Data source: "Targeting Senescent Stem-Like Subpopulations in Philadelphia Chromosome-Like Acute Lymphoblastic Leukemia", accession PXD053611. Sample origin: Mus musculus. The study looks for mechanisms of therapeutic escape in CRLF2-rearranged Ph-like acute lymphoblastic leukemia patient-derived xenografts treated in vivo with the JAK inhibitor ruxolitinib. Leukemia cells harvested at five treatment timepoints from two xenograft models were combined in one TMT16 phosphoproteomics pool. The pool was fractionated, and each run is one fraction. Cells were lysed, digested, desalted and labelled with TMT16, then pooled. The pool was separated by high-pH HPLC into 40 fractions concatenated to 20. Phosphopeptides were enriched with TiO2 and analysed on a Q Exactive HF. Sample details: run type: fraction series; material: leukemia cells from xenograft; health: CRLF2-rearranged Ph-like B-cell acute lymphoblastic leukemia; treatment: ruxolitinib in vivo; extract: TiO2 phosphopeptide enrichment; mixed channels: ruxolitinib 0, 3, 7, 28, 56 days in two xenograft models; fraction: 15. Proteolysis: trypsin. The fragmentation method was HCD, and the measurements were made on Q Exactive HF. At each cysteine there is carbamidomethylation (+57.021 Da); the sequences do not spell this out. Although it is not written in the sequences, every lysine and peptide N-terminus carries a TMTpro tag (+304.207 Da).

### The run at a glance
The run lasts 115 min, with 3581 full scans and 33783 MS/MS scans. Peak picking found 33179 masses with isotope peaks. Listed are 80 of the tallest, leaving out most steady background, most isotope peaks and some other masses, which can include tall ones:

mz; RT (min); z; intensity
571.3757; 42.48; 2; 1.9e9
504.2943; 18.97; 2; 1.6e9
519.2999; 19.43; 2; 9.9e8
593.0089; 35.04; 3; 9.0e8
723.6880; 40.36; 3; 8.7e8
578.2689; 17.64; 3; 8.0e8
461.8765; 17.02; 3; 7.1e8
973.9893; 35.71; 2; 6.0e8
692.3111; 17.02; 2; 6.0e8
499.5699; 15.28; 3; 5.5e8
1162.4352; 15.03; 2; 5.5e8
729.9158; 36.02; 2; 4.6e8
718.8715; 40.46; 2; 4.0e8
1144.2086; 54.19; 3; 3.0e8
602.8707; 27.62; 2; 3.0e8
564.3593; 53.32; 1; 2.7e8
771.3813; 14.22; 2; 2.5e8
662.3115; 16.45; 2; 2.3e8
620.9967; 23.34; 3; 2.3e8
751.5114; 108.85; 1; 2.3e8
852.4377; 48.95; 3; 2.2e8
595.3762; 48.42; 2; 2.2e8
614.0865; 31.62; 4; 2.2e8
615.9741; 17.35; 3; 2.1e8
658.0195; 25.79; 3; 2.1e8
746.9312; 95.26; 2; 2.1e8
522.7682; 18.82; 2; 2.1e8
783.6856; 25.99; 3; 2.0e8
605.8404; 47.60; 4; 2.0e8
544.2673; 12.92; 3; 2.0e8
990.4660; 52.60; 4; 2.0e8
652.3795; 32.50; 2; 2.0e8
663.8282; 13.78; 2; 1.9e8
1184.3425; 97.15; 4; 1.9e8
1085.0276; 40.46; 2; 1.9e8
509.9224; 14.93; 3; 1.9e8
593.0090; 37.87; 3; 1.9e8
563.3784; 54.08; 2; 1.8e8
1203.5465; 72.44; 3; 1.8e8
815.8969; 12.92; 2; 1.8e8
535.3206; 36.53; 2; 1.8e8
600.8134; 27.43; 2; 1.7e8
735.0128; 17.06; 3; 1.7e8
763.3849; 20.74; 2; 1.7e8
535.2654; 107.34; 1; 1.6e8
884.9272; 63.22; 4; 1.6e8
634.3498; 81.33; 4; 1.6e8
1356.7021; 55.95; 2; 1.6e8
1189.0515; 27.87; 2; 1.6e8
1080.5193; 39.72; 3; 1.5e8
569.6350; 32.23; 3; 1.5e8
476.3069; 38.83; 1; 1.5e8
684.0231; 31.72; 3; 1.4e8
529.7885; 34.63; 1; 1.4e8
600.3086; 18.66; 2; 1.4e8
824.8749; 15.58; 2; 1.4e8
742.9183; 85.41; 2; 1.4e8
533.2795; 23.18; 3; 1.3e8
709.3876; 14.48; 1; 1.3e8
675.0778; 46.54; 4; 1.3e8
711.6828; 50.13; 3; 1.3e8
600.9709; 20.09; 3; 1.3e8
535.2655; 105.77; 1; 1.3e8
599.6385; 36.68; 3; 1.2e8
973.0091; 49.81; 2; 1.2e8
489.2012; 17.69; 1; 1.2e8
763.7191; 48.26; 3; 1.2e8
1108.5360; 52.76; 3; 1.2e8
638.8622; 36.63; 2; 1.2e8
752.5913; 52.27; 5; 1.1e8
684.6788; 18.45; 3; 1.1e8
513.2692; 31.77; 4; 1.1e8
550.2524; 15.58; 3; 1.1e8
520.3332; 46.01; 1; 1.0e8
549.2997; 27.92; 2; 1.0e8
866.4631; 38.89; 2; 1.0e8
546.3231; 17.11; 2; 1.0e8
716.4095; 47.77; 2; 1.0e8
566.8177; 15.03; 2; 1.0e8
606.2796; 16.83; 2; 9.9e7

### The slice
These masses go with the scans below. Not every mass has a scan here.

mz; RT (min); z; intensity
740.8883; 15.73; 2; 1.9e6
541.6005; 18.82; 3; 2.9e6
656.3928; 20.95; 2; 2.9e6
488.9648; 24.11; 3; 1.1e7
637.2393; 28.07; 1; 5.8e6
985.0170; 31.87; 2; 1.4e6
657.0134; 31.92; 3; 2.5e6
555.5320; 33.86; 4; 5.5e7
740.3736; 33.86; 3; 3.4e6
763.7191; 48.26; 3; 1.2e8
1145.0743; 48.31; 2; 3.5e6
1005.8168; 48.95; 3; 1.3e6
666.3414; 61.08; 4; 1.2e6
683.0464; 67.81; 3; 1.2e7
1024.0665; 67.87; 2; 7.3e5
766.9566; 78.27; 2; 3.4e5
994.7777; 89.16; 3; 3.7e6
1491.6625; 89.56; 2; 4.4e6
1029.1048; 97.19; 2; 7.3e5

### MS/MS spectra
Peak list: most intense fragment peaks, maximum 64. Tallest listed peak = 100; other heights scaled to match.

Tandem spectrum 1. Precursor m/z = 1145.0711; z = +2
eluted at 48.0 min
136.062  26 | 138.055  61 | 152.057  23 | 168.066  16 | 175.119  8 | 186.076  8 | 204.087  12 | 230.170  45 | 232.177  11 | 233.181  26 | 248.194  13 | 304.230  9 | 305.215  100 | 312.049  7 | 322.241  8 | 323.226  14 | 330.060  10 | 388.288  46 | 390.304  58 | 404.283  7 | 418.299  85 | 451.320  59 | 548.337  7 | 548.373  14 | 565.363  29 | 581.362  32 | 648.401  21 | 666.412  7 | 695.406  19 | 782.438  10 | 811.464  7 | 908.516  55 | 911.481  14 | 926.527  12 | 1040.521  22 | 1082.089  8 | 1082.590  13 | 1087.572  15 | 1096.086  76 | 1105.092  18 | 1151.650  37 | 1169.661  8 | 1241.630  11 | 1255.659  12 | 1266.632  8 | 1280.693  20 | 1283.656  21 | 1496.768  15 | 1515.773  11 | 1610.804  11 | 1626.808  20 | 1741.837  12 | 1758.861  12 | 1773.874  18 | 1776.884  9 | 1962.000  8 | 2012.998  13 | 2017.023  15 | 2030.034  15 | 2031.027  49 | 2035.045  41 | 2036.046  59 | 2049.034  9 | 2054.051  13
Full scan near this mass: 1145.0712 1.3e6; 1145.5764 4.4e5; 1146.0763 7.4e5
Fragment assignments: 451.32: y1 | 565.36: y2 | 418.30: b1 | 581.36: b2 | 695.41: b3 | 782.44: b4 | 911.48: b5 | 1040.52: b6 | 1283.66: b8 | 548.34: y2-NH3 | 648.40: y3-H3PO4 | 811.46: y4-H3PO4 | 908.52: y5-H3PO4 | 1151.65: y7-H3PO4 | 1280.69: y8-H3PO4 | 1496.77: y10-H3PO4 | 1610.80: y11-H3PO4 | 1773.87: y12-H3PO4 | 1266.63: b8-NH3 | 1626.81: b11-H3PO4 | 390.30: a1 | 1255.66: a8 | 1096.09: precursor-H3PO4^2 | 305.22: tag ion
Proposed sequence: LYNSEESRPYT(ph)NK - 0.95

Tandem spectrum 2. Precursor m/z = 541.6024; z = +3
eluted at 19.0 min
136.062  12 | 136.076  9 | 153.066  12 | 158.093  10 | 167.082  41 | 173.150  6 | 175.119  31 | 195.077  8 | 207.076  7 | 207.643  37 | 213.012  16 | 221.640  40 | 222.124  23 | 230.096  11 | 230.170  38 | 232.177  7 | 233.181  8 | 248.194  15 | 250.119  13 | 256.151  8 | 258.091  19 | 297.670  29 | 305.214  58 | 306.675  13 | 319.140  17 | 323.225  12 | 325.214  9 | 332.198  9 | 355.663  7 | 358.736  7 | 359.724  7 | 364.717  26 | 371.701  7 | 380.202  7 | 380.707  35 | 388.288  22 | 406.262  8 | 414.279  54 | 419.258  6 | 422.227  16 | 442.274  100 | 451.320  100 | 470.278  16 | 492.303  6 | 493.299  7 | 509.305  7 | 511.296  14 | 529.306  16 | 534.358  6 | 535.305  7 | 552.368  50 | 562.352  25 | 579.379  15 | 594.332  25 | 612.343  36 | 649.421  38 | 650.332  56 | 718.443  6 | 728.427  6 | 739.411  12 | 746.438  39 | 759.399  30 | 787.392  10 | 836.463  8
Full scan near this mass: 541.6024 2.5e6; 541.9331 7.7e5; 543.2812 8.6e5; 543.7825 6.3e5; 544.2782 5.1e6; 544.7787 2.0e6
Fragment assignments: 451.32: y1 | 552.37: y2 | 649.42: y3 | 325.21: y3^2 | 442.27: b1 | 221.64: b1^2 | 529.31: b2 | 355.66: b3^2 | 534.36: y2-H2O | 718.44: y4-H3PO4 | 359.72: y4-H3PO4^2 | 511.30: b2-H2O | 256.15: b2-H2O^2 | 612.34: b3-H3PO4 | 306.68: b3-H3PO4^2 | 414.28: a1 | 305.21: tag ion
Proposed sequence: HST(ph)PS(ph)PTK - 0.90; else HS(ph)TPS(ph)PTK - 0.05
The doubt is over which residue is modified.

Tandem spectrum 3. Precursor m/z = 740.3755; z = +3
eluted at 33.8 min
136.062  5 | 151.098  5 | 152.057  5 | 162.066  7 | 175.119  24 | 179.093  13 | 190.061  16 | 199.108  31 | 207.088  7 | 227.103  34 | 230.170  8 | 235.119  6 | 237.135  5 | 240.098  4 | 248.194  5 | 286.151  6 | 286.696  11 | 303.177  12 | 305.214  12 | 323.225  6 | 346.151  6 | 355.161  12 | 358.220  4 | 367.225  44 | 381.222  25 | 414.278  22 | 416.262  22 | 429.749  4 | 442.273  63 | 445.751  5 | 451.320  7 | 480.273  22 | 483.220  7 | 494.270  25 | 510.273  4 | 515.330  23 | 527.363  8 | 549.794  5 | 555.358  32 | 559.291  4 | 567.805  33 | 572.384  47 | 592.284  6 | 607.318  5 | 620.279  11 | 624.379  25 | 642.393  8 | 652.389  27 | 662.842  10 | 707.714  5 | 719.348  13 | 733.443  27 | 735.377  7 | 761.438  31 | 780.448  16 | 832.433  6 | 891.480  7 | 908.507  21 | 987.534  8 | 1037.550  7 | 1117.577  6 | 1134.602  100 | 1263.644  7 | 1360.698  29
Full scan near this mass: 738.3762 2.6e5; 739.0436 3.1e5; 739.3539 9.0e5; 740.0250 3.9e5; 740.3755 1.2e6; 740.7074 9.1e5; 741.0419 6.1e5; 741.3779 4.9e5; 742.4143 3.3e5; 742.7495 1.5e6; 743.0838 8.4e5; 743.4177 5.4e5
Fragment assignments: 175.12: y1 | 303.18: y2 | 416.26: y3 | 515.33: y4 | 652.39: y5 | 780.45: y6 | 908.51: y7 | 1037.55: y8 | 1134.60: y9 | 567.81: y9^2 | 1263.64: y10 | 1360.70: y11 | 442.27: b1 | 555.36: b2 | 286.15: y2-NH3 | 891.48: y7-NH3 | 510.27: y8-H2O^2 | 1117.58: y9-NH3 | 559.29: y9-NH3^2 | 624.38: b3-H3PO4 | 761.44: b4-H3PO4 | 381.22: b4-H3PO4^2 | 429.75: b5-H3PO4^2 | 987.53: b6-H3PO4 | 494.27: b6-H3PO4^2 | 607.32: b8-H3PO4^2 | 735.38: b10-H3PO4^2 | 414.28: a1 | 527.36: a2 | 707.71: precursor-H3PO4^3 | 199.11: internal-PE-CO | 227.10: internal-PE | 235.12: internal-HP | 237.14: internal-HV | 355.16: internal-PEQ | 483.22: internal-PEQQ | 620.28: internal-PEQQH | 719.35: internal-PEQQHV | 305.21: tag ion
Proposed sequence: HLS(ph)HPEPEQQHVIQR - 0.99

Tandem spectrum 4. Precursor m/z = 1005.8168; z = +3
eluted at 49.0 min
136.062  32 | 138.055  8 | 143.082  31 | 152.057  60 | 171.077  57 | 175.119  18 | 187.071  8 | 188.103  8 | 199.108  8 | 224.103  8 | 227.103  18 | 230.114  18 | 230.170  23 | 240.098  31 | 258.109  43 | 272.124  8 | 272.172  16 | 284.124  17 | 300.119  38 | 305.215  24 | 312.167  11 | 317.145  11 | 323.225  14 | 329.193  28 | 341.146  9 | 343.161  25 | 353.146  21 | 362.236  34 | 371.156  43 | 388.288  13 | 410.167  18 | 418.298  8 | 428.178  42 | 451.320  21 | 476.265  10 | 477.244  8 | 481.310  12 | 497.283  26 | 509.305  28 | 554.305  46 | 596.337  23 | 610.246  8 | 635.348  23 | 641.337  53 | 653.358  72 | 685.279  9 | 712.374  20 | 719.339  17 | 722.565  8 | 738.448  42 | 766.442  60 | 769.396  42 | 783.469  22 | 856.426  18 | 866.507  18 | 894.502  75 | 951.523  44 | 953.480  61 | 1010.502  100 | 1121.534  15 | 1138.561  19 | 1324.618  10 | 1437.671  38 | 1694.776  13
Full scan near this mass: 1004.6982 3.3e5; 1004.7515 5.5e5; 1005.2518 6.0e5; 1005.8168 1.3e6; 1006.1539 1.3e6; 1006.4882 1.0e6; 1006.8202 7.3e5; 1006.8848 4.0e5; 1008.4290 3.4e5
Fragment assignments: 175.12: y1 | 272.17: y2 | 329.19: y3 | 497.28: y5 | 554.31: y6 | 641.34: y7 | 712.37: y8 | 769.40: y9 | 856.43: y10 | 953.48: y11 | 477.24: y11^2 | 1010.50: y12 | 1138.56: y13 | 1324.62: y15 | 1437.67: y16 | 719.34: y16^2 | 1694.78: y19 | 362.24: b1 | 509.31: b2 | 596.34: b3 | 653.36: b4 | 766.44: b5 | 894.50: b6 | 951.52: b7 | 312.17: y3-NH3 | 1121.53: y13-NH3 | 635.35: b4-H2O | 481.31: a2 | 738.45: a5 | 866.51: a6 | 143.08: internal-GP(ox)-CO | 171.08: internal-GP(ox) | 187.07: internal-GE | 199.11: internal-P(ox)P(ox)-CO | 227.10: internal-P(ox)P(ox) | 230.11: internal-EQ-CO | 240.10: internal-EQ-H2O | 258.11: internal-EQ | 284.12: internal-GP(ox)P(ox) | 300.12: internal-P(ox)GE | 341.15: internal-GP(ox)P(ox)G | 371.16: internal-P(ox)P(ox)GS | 428.18: internal-P(ox)GEQ | 305.22: tag ion
Proposed sequence: GFSGLQGP(ox)P(ox)GSP(ox)GSP(ox)GEQGPSGASGPAGPR - 0.70

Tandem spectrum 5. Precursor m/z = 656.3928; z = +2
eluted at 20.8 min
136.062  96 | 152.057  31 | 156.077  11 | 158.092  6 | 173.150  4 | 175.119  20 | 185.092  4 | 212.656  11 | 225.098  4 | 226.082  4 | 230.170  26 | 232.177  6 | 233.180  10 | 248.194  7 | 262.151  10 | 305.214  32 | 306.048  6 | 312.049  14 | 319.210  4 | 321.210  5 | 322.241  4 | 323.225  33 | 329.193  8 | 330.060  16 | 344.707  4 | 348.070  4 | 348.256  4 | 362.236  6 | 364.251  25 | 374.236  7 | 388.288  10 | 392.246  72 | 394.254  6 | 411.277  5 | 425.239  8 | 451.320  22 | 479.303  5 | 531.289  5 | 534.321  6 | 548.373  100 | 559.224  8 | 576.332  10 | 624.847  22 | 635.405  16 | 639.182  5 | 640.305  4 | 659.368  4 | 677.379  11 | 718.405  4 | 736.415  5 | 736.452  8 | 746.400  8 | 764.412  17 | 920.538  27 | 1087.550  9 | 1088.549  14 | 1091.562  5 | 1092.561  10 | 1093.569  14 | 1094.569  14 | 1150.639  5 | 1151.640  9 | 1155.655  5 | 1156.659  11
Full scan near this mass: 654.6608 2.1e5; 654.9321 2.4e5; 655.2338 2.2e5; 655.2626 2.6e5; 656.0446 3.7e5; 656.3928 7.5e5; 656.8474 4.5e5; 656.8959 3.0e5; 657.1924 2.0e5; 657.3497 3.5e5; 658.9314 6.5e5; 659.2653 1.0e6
Fragment assignments: 451.32: y1 | 548.37: y2 | 635.41: y3 | 736.45: y4 | 920.54: y6 | 392.25: b1 | 576.33: b3 | 677.38: b4 | 764.41: b5 | 659.37: b4-H2O | 746.40: b5-H2O | 364.25: a1 | 736.42: a5 | 305.21: tag ion
Proposed sequence: SPSTSPK - 0.95

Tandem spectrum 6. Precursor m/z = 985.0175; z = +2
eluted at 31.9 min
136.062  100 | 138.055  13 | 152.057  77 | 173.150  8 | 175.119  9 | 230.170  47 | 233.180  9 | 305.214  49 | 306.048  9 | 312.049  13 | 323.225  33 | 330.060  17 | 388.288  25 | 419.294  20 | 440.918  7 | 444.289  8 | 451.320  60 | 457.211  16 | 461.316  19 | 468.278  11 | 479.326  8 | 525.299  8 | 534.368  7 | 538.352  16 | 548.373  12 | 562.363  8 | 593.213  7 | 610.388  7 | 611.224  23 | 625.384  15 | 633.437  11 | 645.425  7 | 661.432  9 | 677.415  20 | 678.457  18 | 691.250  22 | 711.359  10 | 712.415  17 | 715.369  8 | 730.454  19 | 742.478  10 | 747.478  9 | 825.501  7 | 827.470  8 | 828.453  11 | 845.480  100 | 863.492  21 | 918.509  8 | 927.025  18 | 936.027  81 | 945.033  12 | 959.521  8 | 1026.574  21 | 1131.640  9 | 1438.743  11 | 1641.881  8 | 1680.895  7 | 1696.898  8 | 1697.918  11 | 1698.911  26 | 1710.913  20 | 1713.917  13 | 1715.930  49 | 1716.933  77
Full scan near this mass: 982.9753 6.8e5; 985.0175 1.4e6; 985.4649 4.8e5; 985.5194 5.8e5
Fragment assignments: 451.32: y1 | 538.35: y2 | 625.38: y3 | 712.42: y4 | 825.50: y5 | 1026.57: y7 | 461.32: b1 | 562.36: b2 | 661.43: b3 | 730.45: b4-H3PO4 | 845.48: b5-H3PO4 | 959.52: b6-H3PO4 | 534.37: a2 | 633.44: a3 | 936.03: precursor-H3PO4^2 | 305.21: tag ion
Proposed sequence: RTVS(ph)DNSLSSSK - 0.90; else RTVSDNS(ph)LSSSK - 0.05
The doubt is over which residue is modified.

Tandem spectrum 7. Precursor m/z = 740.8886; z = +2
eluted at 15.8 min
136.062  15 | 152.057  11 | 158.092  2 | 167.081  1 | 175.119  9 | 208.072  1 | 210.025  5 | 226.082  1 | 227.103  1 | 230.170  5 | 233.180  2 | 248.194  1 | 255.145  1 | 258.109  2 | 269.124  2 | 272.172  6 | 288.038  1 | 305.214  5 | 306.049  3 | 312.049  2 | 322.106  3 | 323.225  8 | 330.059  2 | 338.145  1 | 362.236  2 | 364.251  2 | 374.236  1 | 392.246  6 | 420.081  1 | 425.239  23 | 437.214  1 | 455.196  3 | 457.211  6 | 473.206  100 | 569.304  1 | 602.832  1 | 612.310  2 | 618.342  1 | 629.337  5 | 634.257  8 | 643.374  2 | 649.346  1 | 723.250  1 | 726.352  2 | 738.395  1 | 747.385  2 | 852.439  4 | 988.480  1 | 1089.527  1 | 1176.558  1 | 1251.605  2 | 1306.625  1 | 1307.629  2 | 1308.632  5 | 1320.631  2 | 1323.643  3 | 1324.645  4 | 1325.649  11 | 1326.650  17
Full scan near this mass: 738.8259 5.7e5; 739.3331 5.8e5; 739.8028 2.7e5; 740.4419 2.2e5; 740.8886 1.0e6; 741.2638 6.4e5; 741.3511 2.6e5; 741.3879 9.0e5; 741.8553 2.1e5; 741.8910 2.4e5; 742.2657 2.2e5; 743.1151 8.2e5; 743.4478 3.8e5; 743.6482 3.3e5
Fragment assignments: 175.12: y1 | 629.34: y6 | 988.48: y10 | 1089.53: y11 | 392.25: b1 | 738.40: b5 | 852.44: b6 | 158.09: y1-NH3 | 612.31: y6-NH3 | 726.35: y7-NH3 | 649.35: b4-H2O | 364.25: a1 | 305.21: tag ion
Proposed sequence: STSSANPGNSVR - 0.90

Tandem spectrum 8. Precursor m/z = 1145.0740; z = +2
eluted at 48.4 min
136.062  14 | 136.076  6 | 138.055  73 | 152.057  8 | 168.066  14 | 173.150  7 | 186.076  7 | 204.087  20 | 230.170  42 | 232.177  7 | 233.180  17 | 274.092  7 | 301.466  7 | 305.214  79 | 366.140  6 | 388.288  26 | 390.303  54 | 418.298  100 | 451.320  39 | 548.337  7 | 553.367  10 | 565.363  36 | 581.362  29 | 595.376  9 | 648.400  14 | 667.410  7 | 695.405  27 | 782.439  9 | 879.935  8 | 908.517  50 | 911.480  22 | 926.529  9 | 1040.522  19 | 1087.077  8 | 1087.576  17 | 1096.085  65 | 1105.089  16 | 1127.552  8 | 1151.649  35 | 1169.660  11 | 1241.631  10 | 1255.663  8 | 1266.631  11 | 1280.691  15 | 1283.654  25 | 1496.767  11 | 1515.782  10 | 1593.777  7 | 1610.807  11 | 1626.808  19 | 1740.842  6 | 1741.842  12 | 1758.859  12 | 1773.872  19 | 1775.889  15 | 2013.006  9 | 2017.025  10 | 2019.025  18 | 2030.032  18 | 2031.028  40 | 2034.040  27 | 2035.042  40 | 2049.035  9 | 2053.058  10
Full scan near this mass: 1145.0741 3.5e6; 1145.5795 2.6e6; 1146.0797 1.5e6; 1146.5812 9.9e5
The same precursor as scan 1 and at about the same time. Shared peaks include scan 1's b2, b3, b4, b5, b6, b8, y1 and y2.
Fragment assignments: 451.32: y1 | 565.36: y2 | 418.30: b1 | 581.36: b2 | 695.41: b3 | 782.44: b4 | 911.48: b5 | 1040.52: b6 | 1127.55: b7 | 1283.65: b8 | 548.34: y2-NH3 | 648.40: y3-H3PO4 | 908.52: y5-H3PO4 | 1151.65: y7-H3PO4 | 1280.69: y8-H3PO4 | 1496.77: y10-H3PO4 | 1610.81: y11-H3PO4 | 1773.87: y12-H3PO4 | 1266.63: b8-NH3 | 1626.81: b11-H3PO4 | 1740.84: b12-H3PO4 | 390.30: a1 | 553.37: a2 | 667.41: a3 | 1255.66: a8 | 1096.09: precursor-H3PO4^2 | 136.08: imm. Y | 305.21: tag ion | 1741.84: b12-H3PO4 iso1
Proposed sequence: LYNSEESRPYT(ph)NK - 0.99

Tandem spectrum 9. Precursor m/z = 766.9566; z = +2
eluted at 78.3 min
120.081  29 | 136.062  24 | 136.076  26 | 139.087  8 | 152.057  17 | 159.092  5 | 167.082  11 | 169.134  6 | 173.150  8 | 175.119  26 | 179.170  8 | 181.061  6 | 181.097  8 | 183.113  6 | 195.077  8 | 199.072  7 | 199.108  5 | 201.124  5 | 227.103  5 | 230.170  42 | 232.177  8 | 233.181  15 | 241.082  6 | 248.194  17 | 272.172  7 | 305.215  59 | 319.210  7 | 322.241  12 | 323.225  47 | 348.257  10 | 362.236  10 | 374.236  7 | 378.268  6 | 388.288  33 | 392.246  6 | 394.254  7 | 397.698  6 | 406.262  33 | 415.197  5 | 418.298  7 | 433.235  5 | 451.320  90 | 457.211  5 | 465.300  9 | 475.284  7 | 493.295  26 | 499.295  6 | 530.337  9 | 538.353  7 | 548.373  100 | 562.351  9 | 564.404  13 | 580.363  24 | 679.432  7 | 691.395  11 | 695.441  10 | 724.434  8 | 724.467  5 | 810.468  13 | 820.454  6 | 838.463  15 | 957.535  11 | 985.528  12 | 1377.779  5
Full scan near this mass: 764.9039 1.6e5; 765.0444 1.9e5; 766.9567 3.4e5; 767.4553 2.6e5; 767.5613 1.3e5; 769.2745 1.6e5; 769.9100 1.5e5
Fragment assignments: 451.32: y1 | 548.37: y2 | 695.44: y3 | 406.26: b1 | 493.30: b2 | 691.40: b4 | 838.46: b5 | 985.53: b6 | 475.28: b2-H2O | 820.45: b5-H2O | 378.27: a1 | 465.30: a2 | 562.35: a3 | 810.47: a5 | 957.54: a6 | 120.08: imm. F | 305.22: tag ion
Proposed sequence: TSPTFFPK - 0.80

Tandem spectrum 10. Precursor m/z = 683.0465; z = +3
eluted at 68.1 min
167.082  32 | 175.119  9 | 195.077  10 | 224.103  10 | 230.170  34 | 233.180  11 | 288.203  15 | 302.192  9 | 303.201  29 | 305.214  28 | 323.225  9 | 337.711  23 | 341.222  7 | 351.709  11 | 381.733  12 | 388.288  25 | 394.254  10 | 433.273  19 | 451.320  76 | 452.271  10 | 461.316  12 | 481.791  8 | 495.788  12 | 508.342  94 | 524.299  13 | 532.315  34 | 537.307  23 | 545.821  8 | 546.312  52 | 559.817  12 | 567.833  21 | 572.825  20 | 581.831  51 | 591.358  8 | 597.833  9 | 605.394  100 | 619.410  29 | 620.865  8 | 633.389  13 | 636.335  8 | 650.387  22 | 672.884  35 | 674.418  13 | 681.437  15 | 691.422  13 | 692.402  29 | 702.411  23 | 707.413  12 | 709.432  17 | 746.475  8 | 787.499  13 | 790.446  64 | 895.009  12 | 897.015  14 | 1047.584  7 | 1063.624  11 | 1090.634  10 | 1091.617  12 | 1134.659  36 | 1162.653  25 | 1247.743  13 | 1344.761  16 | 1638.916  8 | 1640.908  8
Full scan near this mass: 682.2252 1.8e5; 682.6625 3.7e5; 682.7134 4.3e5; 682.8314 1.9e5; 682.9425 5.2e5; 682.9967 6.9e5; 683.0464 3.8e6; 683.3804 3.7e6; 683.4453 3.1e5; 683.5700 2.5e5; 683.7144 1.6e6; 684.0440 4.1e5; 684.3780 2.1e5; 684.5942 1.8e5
Fragment assignments: 451.32: y1 | 508.34: y2 | 605.39: y3 | 303.20: y3^2 | 461.32: b1 | 709.43: b3 | 452.27: b5^2 | 495.79: b6^2 | 1091.62: b7 | 546.31: b7^2 | 1162.65: b8 | 581.83: b8^2 | 674.42: y4-H3PO4 | 337.71: y4-H3PO4^2 | 787.50: y5-H3PO4 | 394.25: y5-H3PO4^2 | 620.87: y10-H3PO4^2 | 591.36: b2-NH3 | 691.42: b3-H2O | 692.40: b3-NH3 | 537.31: b7-H2O^2 | 572.83: b8-H2O^2 | 1344.76: b10-H3PO4 | 672.88: b10-H3PO4^2 | 681.44: a3 | 1063.62: a7 | 1134.66: a8 | 650.39: precursor-H3PO4^3 | 305.21: tag ion
Proposed sequence: RFTPPSTALS(ph)PGK - 0.99

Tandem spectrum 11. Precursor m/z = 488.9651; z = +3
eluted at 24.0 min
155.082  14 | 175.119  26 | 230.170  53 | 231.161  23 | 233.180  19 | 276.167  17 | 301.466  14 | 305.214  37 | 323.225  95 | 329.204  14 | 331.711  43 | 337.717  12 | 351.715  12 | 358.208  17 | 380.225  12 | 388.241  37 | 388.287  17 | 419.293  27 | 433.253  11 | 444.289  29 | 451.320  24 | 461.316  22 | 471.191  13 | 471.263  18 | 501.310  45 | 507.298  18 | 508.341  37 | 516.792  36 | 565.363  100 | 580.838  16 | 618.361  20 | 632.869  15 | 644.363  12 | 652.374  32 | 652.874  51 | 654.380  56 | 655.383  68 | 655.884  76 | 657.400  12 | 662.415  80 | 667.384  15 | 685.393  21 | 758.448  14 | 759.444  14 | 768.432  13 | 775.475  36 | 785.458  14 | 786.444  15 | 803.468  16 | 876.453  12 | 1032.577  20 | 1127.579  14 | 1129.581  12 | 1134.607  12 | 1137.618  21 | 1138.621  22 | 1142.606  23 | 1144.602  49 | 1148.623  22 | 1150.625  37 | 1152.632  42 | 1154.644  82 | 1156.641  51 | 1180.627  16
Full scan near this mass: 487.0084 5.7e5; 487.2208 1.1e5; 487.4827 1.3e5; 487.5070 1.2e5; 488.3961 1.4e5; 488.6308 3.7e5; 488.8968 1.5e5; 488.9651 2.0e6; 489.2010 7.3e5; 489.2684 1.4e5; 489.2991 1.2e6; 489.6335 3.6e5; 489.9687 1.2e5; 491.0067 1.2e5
Fragment assignments: 451.32: y1 | 508.34: y2 | 565.36: y3 | 662.42: y4 | 331.71: y4^2 | 461.32: b1 | 231.16: b1^2 | 351.72: b4^2 | 803.47: b5 | 501.31: b2-NH3 | 685.39: b4-NH3 | 785.46: b5-H2O | 786.44: b5-NH3 | 775.48: a5 | 305.21: tag ion
Proposed sequence: RGPSTPGGK - 0.99

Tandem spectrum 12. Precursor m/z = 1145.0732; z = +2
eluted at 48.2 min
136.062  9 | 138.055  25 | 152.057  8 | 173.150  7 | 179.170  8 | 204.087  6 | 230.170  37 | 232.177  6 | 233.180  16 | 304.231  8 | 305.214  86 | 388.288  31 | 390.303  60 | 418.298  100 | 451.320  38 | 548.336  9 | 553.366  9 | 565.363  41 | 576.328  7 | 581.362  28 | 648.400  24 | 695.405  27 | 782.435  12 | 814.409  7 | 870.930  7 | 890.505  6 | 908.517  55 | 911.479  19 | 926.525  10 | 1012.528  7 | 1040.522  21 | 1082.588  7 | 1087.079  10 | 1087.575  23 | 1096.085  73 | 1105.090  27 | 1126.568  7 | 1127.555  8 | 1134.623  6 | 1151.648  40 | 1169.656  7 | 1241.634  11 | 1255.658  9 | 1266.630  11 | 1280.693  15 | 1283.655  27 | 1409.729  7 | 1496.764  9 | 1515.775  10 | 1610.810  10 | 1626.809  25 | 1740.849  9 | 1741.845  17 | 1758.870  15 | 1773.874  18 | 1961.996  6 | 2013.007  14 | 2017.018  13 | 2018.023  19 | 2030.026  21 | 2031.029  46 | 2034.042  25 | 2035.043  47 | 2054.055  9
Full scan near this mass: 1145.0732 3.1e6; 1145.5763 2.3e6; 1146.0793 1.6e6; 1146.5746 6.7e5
The same precursor as scan 8 and at about the same time. The peaks in common include scan 8's b3, b4, b5, b6, b7, b8, y1 and y2.
Fragment assignments: 451.32: y1 | 565.36: y2 | 418.30: b1 | 581.36: b2 | 695.41: b3 | 782.44: b4 | 911.48: b5 | 1040.52: b6 | 1127.56: b7 | 1283.66: b8 | 548.34: y2-NH3 | 648.40: y3-H3PO4 | 908.52: y5-H3PO4 | 1151.65: y7-H3PO4 | 576.33: y7-H3PO4^2 | 1280.69: y8-H3PO4 | 1409.73: y9-H3PO4 | 1496.76: y10-H3PO4 | 1610.81: y11-H3PO4 | 1773.87: y12-H3PO4 | 1266.63: b8-NH3 | 1626.81: b11-H3PO4 | 1740.85: b12-H3PO4 | 870.93: b12-H3PO4^2 | 390.30: a1 | 553.37: a2 | 1012.53: a6 | 1255.66: a8 | 1096.09: precursor-H3PO4^2 | 305.21: tag ion | 1741.85: b12-H3PO4 iso1
Proposed sequence: LYNSEESRPYT(ph)NK - 0.99

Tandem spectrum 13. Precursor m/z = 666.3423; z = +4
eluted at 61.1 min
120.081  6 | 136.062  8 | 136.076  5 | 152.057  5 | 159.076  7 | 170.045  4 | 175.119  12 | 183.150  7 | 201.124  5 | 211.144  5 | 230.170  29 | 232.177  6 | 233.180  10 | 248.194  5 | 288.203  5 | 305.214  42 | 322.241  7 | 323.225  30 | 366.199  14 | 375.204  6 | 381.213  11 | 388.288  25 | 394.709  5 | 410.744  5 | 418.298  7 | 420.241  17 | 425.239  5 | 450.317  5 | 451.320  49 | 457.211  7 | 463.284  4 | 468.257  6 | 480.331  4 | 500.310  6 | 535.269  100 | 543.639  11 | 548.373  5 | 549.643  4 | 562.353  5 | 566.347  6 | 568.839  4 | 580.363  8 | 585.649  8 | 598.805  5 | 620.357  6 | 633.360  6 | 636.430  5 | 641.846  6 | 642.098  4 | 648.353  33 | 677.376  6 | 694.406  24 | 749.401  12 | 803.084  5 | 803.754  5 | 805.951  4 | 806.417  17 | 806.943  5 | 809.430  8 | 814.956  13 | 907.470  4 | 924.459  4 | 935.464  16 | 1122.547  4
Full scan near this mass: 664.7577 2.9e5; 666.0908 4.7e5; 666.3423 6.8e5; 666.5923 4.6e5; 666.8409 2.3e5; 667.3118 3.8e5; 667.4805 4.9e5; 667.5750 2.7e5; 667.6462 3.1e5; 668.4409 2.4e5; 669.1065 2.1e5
Fragment assignments: 451.32: y1 | 580.36: y2 | 694.41: y3 | 809.43: y4 | 924.46: y5 | 420.24: b1 | 535.27: b2 | 648.35: b3 | 749.40: b4 | 806.42: b5 | 935.46: b6 | 562.35: y2-H2O | 677.38: y3-NH3 | 814.96: y11-H3PO4^2 | 620.36: a3 | 907.47: a6 | 159.08: internal-TG | 183.15: internal-PL-CO | 211.14: internal-PL | 480.33: internal-PLIR | 636.43: internal-PLIRR | 305.21: tag ion
Proposed sequence: DDITGEPLIRRS(ph)DDNEK at M+1 - 0.99

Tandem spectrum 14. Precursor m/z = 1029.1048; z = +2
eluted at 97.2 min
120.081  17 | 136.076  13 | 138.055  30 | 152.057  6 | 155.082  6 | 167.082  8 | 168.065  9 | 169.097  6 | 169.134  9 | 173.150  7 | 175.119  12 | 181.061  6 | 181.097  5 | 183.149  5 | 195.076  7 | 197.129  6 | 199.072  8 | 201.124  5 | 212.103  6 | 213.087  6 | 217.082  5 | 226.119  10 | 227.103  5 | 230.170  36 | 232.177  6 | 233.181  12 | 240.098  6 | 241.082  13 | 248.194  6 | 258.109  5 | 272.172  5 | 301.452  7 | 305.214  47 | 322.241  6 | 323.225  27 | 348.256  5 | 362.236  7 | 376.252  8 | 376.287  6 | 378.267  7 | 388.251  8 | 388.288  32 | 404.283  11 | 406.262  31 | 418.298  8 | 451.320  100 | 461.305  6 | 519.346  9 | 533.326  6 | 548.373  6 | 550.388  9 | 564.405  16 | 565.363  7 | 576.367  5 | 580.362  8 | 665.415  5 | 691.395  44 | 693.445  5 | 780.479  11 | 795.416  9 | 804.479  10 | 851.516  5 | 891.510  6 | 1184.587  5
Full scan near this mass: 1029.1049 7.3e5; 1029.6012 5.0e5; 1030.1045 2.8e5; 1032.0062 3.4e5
Fragment assignments: 451.32: y1 | 564.41: y2 | 693.45: y3 | 780.48: y4 | 851.52: y5 | 533.33: y7^2 | 406.26: b1 | 519.35: b2 | 576.37: b3 | 691.40: b4 | 804.48: b5 | 891.51: b6 | 378.27: a1 | 548.37: a3 | 305.21: tag ion
Proposed sequence: TIGDLSTLTASEIK - 0.99

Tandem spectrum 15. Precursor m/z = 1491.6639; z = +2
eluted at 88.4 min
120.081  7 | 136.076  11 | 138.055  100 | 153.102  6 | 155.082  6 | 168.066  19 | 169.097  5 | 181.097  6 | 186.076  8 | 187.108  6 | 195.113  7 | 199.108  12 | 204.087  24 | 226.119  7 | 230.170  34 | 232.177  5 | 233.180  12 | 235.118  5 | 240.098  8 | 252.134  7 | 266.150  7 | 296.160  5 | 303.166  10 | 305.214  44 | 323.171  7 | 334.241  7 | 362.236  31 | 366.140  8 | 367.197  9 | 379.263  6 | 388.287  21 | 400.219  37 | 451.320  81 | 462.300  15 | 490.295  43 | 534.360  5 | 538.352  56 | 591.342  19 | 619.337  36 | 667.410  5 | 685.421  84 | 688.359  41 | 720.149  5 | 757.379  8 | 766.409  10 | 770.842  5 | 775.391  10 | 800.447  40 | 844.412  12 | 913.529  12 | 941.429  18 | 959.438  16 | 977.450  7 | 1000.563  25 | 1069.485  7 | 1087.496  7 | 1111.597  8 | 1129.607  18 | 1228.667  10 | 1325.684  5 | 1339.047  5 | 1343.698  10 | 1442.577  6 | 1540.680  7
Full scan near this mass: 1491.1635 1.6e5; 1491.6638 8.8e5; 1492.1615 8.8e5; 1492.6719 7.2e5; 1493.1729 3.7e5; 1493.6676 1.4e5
Fragment assignments: 451.32: y1 | 538.35: y2 | 685.42: y3 | 800.45: y4 | 913.53: y5 | 1000.56: y6 | 1129.61: y7 | 1228.67: y8 | 1343.70: y9 | 362.24: b1 | 490.30: b2 | 619.34: b3 | 667.41: y3-H2O | 1111.60: y7-H2O | 1325.68: y9-H2O | 688.36: b4-H3PO4 | 775.39: b5-H3PO4 | 1442.58: b10-H3PO4 | 334.24: a1 | 462.30: a2 | 591.34: a3 | 120.08: imm. F | 305.21: tag ion
Proposed sequence: GQES(ph)SS(ph)DQEQVDVESIDFSK - 0.60; else GQESS(ph)S(ph)DQEQVDVESIDFSK - 0.35
The doubt is over which residue is modified.

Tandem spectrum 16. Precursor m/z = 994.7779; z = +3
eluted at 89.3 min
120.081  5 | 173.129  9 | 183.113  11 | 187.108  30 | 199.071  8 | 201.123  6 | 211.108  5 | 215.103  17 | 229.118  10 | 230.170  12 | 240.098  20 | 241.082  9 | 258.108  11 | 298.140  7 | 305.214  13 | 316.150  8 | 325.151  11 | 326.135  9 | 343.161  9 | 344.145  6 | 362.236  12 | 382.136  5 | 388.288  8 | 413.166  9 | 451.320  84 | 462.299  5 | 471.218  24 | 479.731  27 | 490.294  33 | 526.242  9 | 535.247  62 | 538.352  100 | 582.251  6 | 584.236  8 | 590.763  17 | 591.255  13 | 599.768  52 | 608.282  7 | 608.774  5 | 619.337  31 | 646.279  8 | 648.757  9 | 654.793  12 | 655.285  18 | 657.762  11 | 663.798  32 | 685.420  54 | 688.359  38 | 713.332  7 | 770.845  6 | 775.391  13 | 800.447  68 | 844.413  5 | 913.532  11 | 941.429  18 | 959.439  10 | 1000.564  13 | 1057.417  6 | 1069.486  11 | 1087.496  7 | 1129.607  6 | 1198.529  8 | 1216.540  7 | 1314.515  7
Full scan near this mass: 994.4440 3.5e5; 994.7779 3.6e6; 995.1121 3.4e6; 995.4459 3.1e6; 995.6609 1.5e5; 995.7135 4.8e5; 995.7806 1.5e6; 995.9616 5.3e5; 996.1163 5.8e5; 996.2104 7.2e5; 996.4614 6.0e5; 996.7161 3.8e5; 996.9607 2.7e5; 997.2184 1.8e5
Fragment assignments: 451.32: y1 | 538.35: y2 | 685.42: y3 | 800.45: y4 | 913.53: y5 | 1000.56: y6 | 1129.61: y7 | 362.24: b1 | 490.29: b2 | 619.34: b3 | 688.36: b4-H3PO4 | 775.39: b5-H3PO4 | 1057.42: b7-H3PO4 | 1314.52: b9-H3PO4 | 462.30: a2 | 173.13: internal-SI-CO | 183.11: internal-SI-H2O | 187.11: internal-VD-CO | 201.12: internal-SI | 211.11: internal-VE-H2O | 215.10: internal-VD | 229.12: internal-VE | 240.10: internal-QE-H2O | 258.11: internal-QE | 298.14: internal-VES-H2O | 316.15: internal-VES | 326.14: internal-DVE-H2O | 343.16: internal-QVD | 344.15: internal-DVE | 120.08: imm. F | 305.21: tag ion
Proposed sequence: GQES(ph)SS(ph)DQEQVDVESIDFSK - 0.65; else GQESS(ph)S(ph)DQEQVDVESIDFSK - 0.30
The doubt is over which residue is modified.

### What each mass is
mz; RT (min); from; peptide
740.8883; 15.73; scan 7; STSSANPGNSVR
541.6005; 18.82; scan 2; HST(ph)PS(ph)PTK (site uncertain)
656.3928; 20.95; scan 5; SPSTSPK
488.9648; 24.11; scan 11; RGPSTPGGK
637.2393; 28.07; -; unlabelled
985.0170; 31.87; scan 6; RTVS(ph)DNSLSSSK (site uncertain)
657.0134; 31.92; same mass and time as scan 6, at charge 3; RTVS(ph)DNSLSSSK (site uncertain)
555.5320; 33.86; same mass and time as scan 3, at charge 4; HLS(ph)HPEPEQQHVIQR
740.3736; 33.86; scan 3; HLS(ph)HPEPEQQHVIQR
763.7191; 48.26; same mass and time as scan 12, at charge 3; LYNSEESRPYT(ph)NK
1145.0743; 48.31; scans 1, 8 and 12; LYNSEESRPYT(ph)NK
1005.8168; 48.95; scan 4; GFSGLQGP(ox)P(ox)GSP(ox)GSP(ox)GEQGPSGASGPAGPR (uncertain)
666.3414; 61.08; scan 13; DDITGEPLIRRS(ph)DDNEK at M+1
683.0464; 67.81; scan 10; RFTPPSTALS(ph)PGK
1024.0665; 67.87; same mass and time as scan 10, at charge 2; RFTPPSTALS(ph)PGK
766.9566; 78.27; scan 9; TSPTFFPK (uncertain)
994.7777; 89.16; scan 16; GQES(ph)SS(ph)DQEQVDVESIDFSK (site uncertain)
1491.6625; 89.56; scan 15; GQES(ph)SS(ph)DQEQVDVESIDFSK (site uncertain)
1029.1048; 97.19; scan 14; TIGDLSTLTASEIK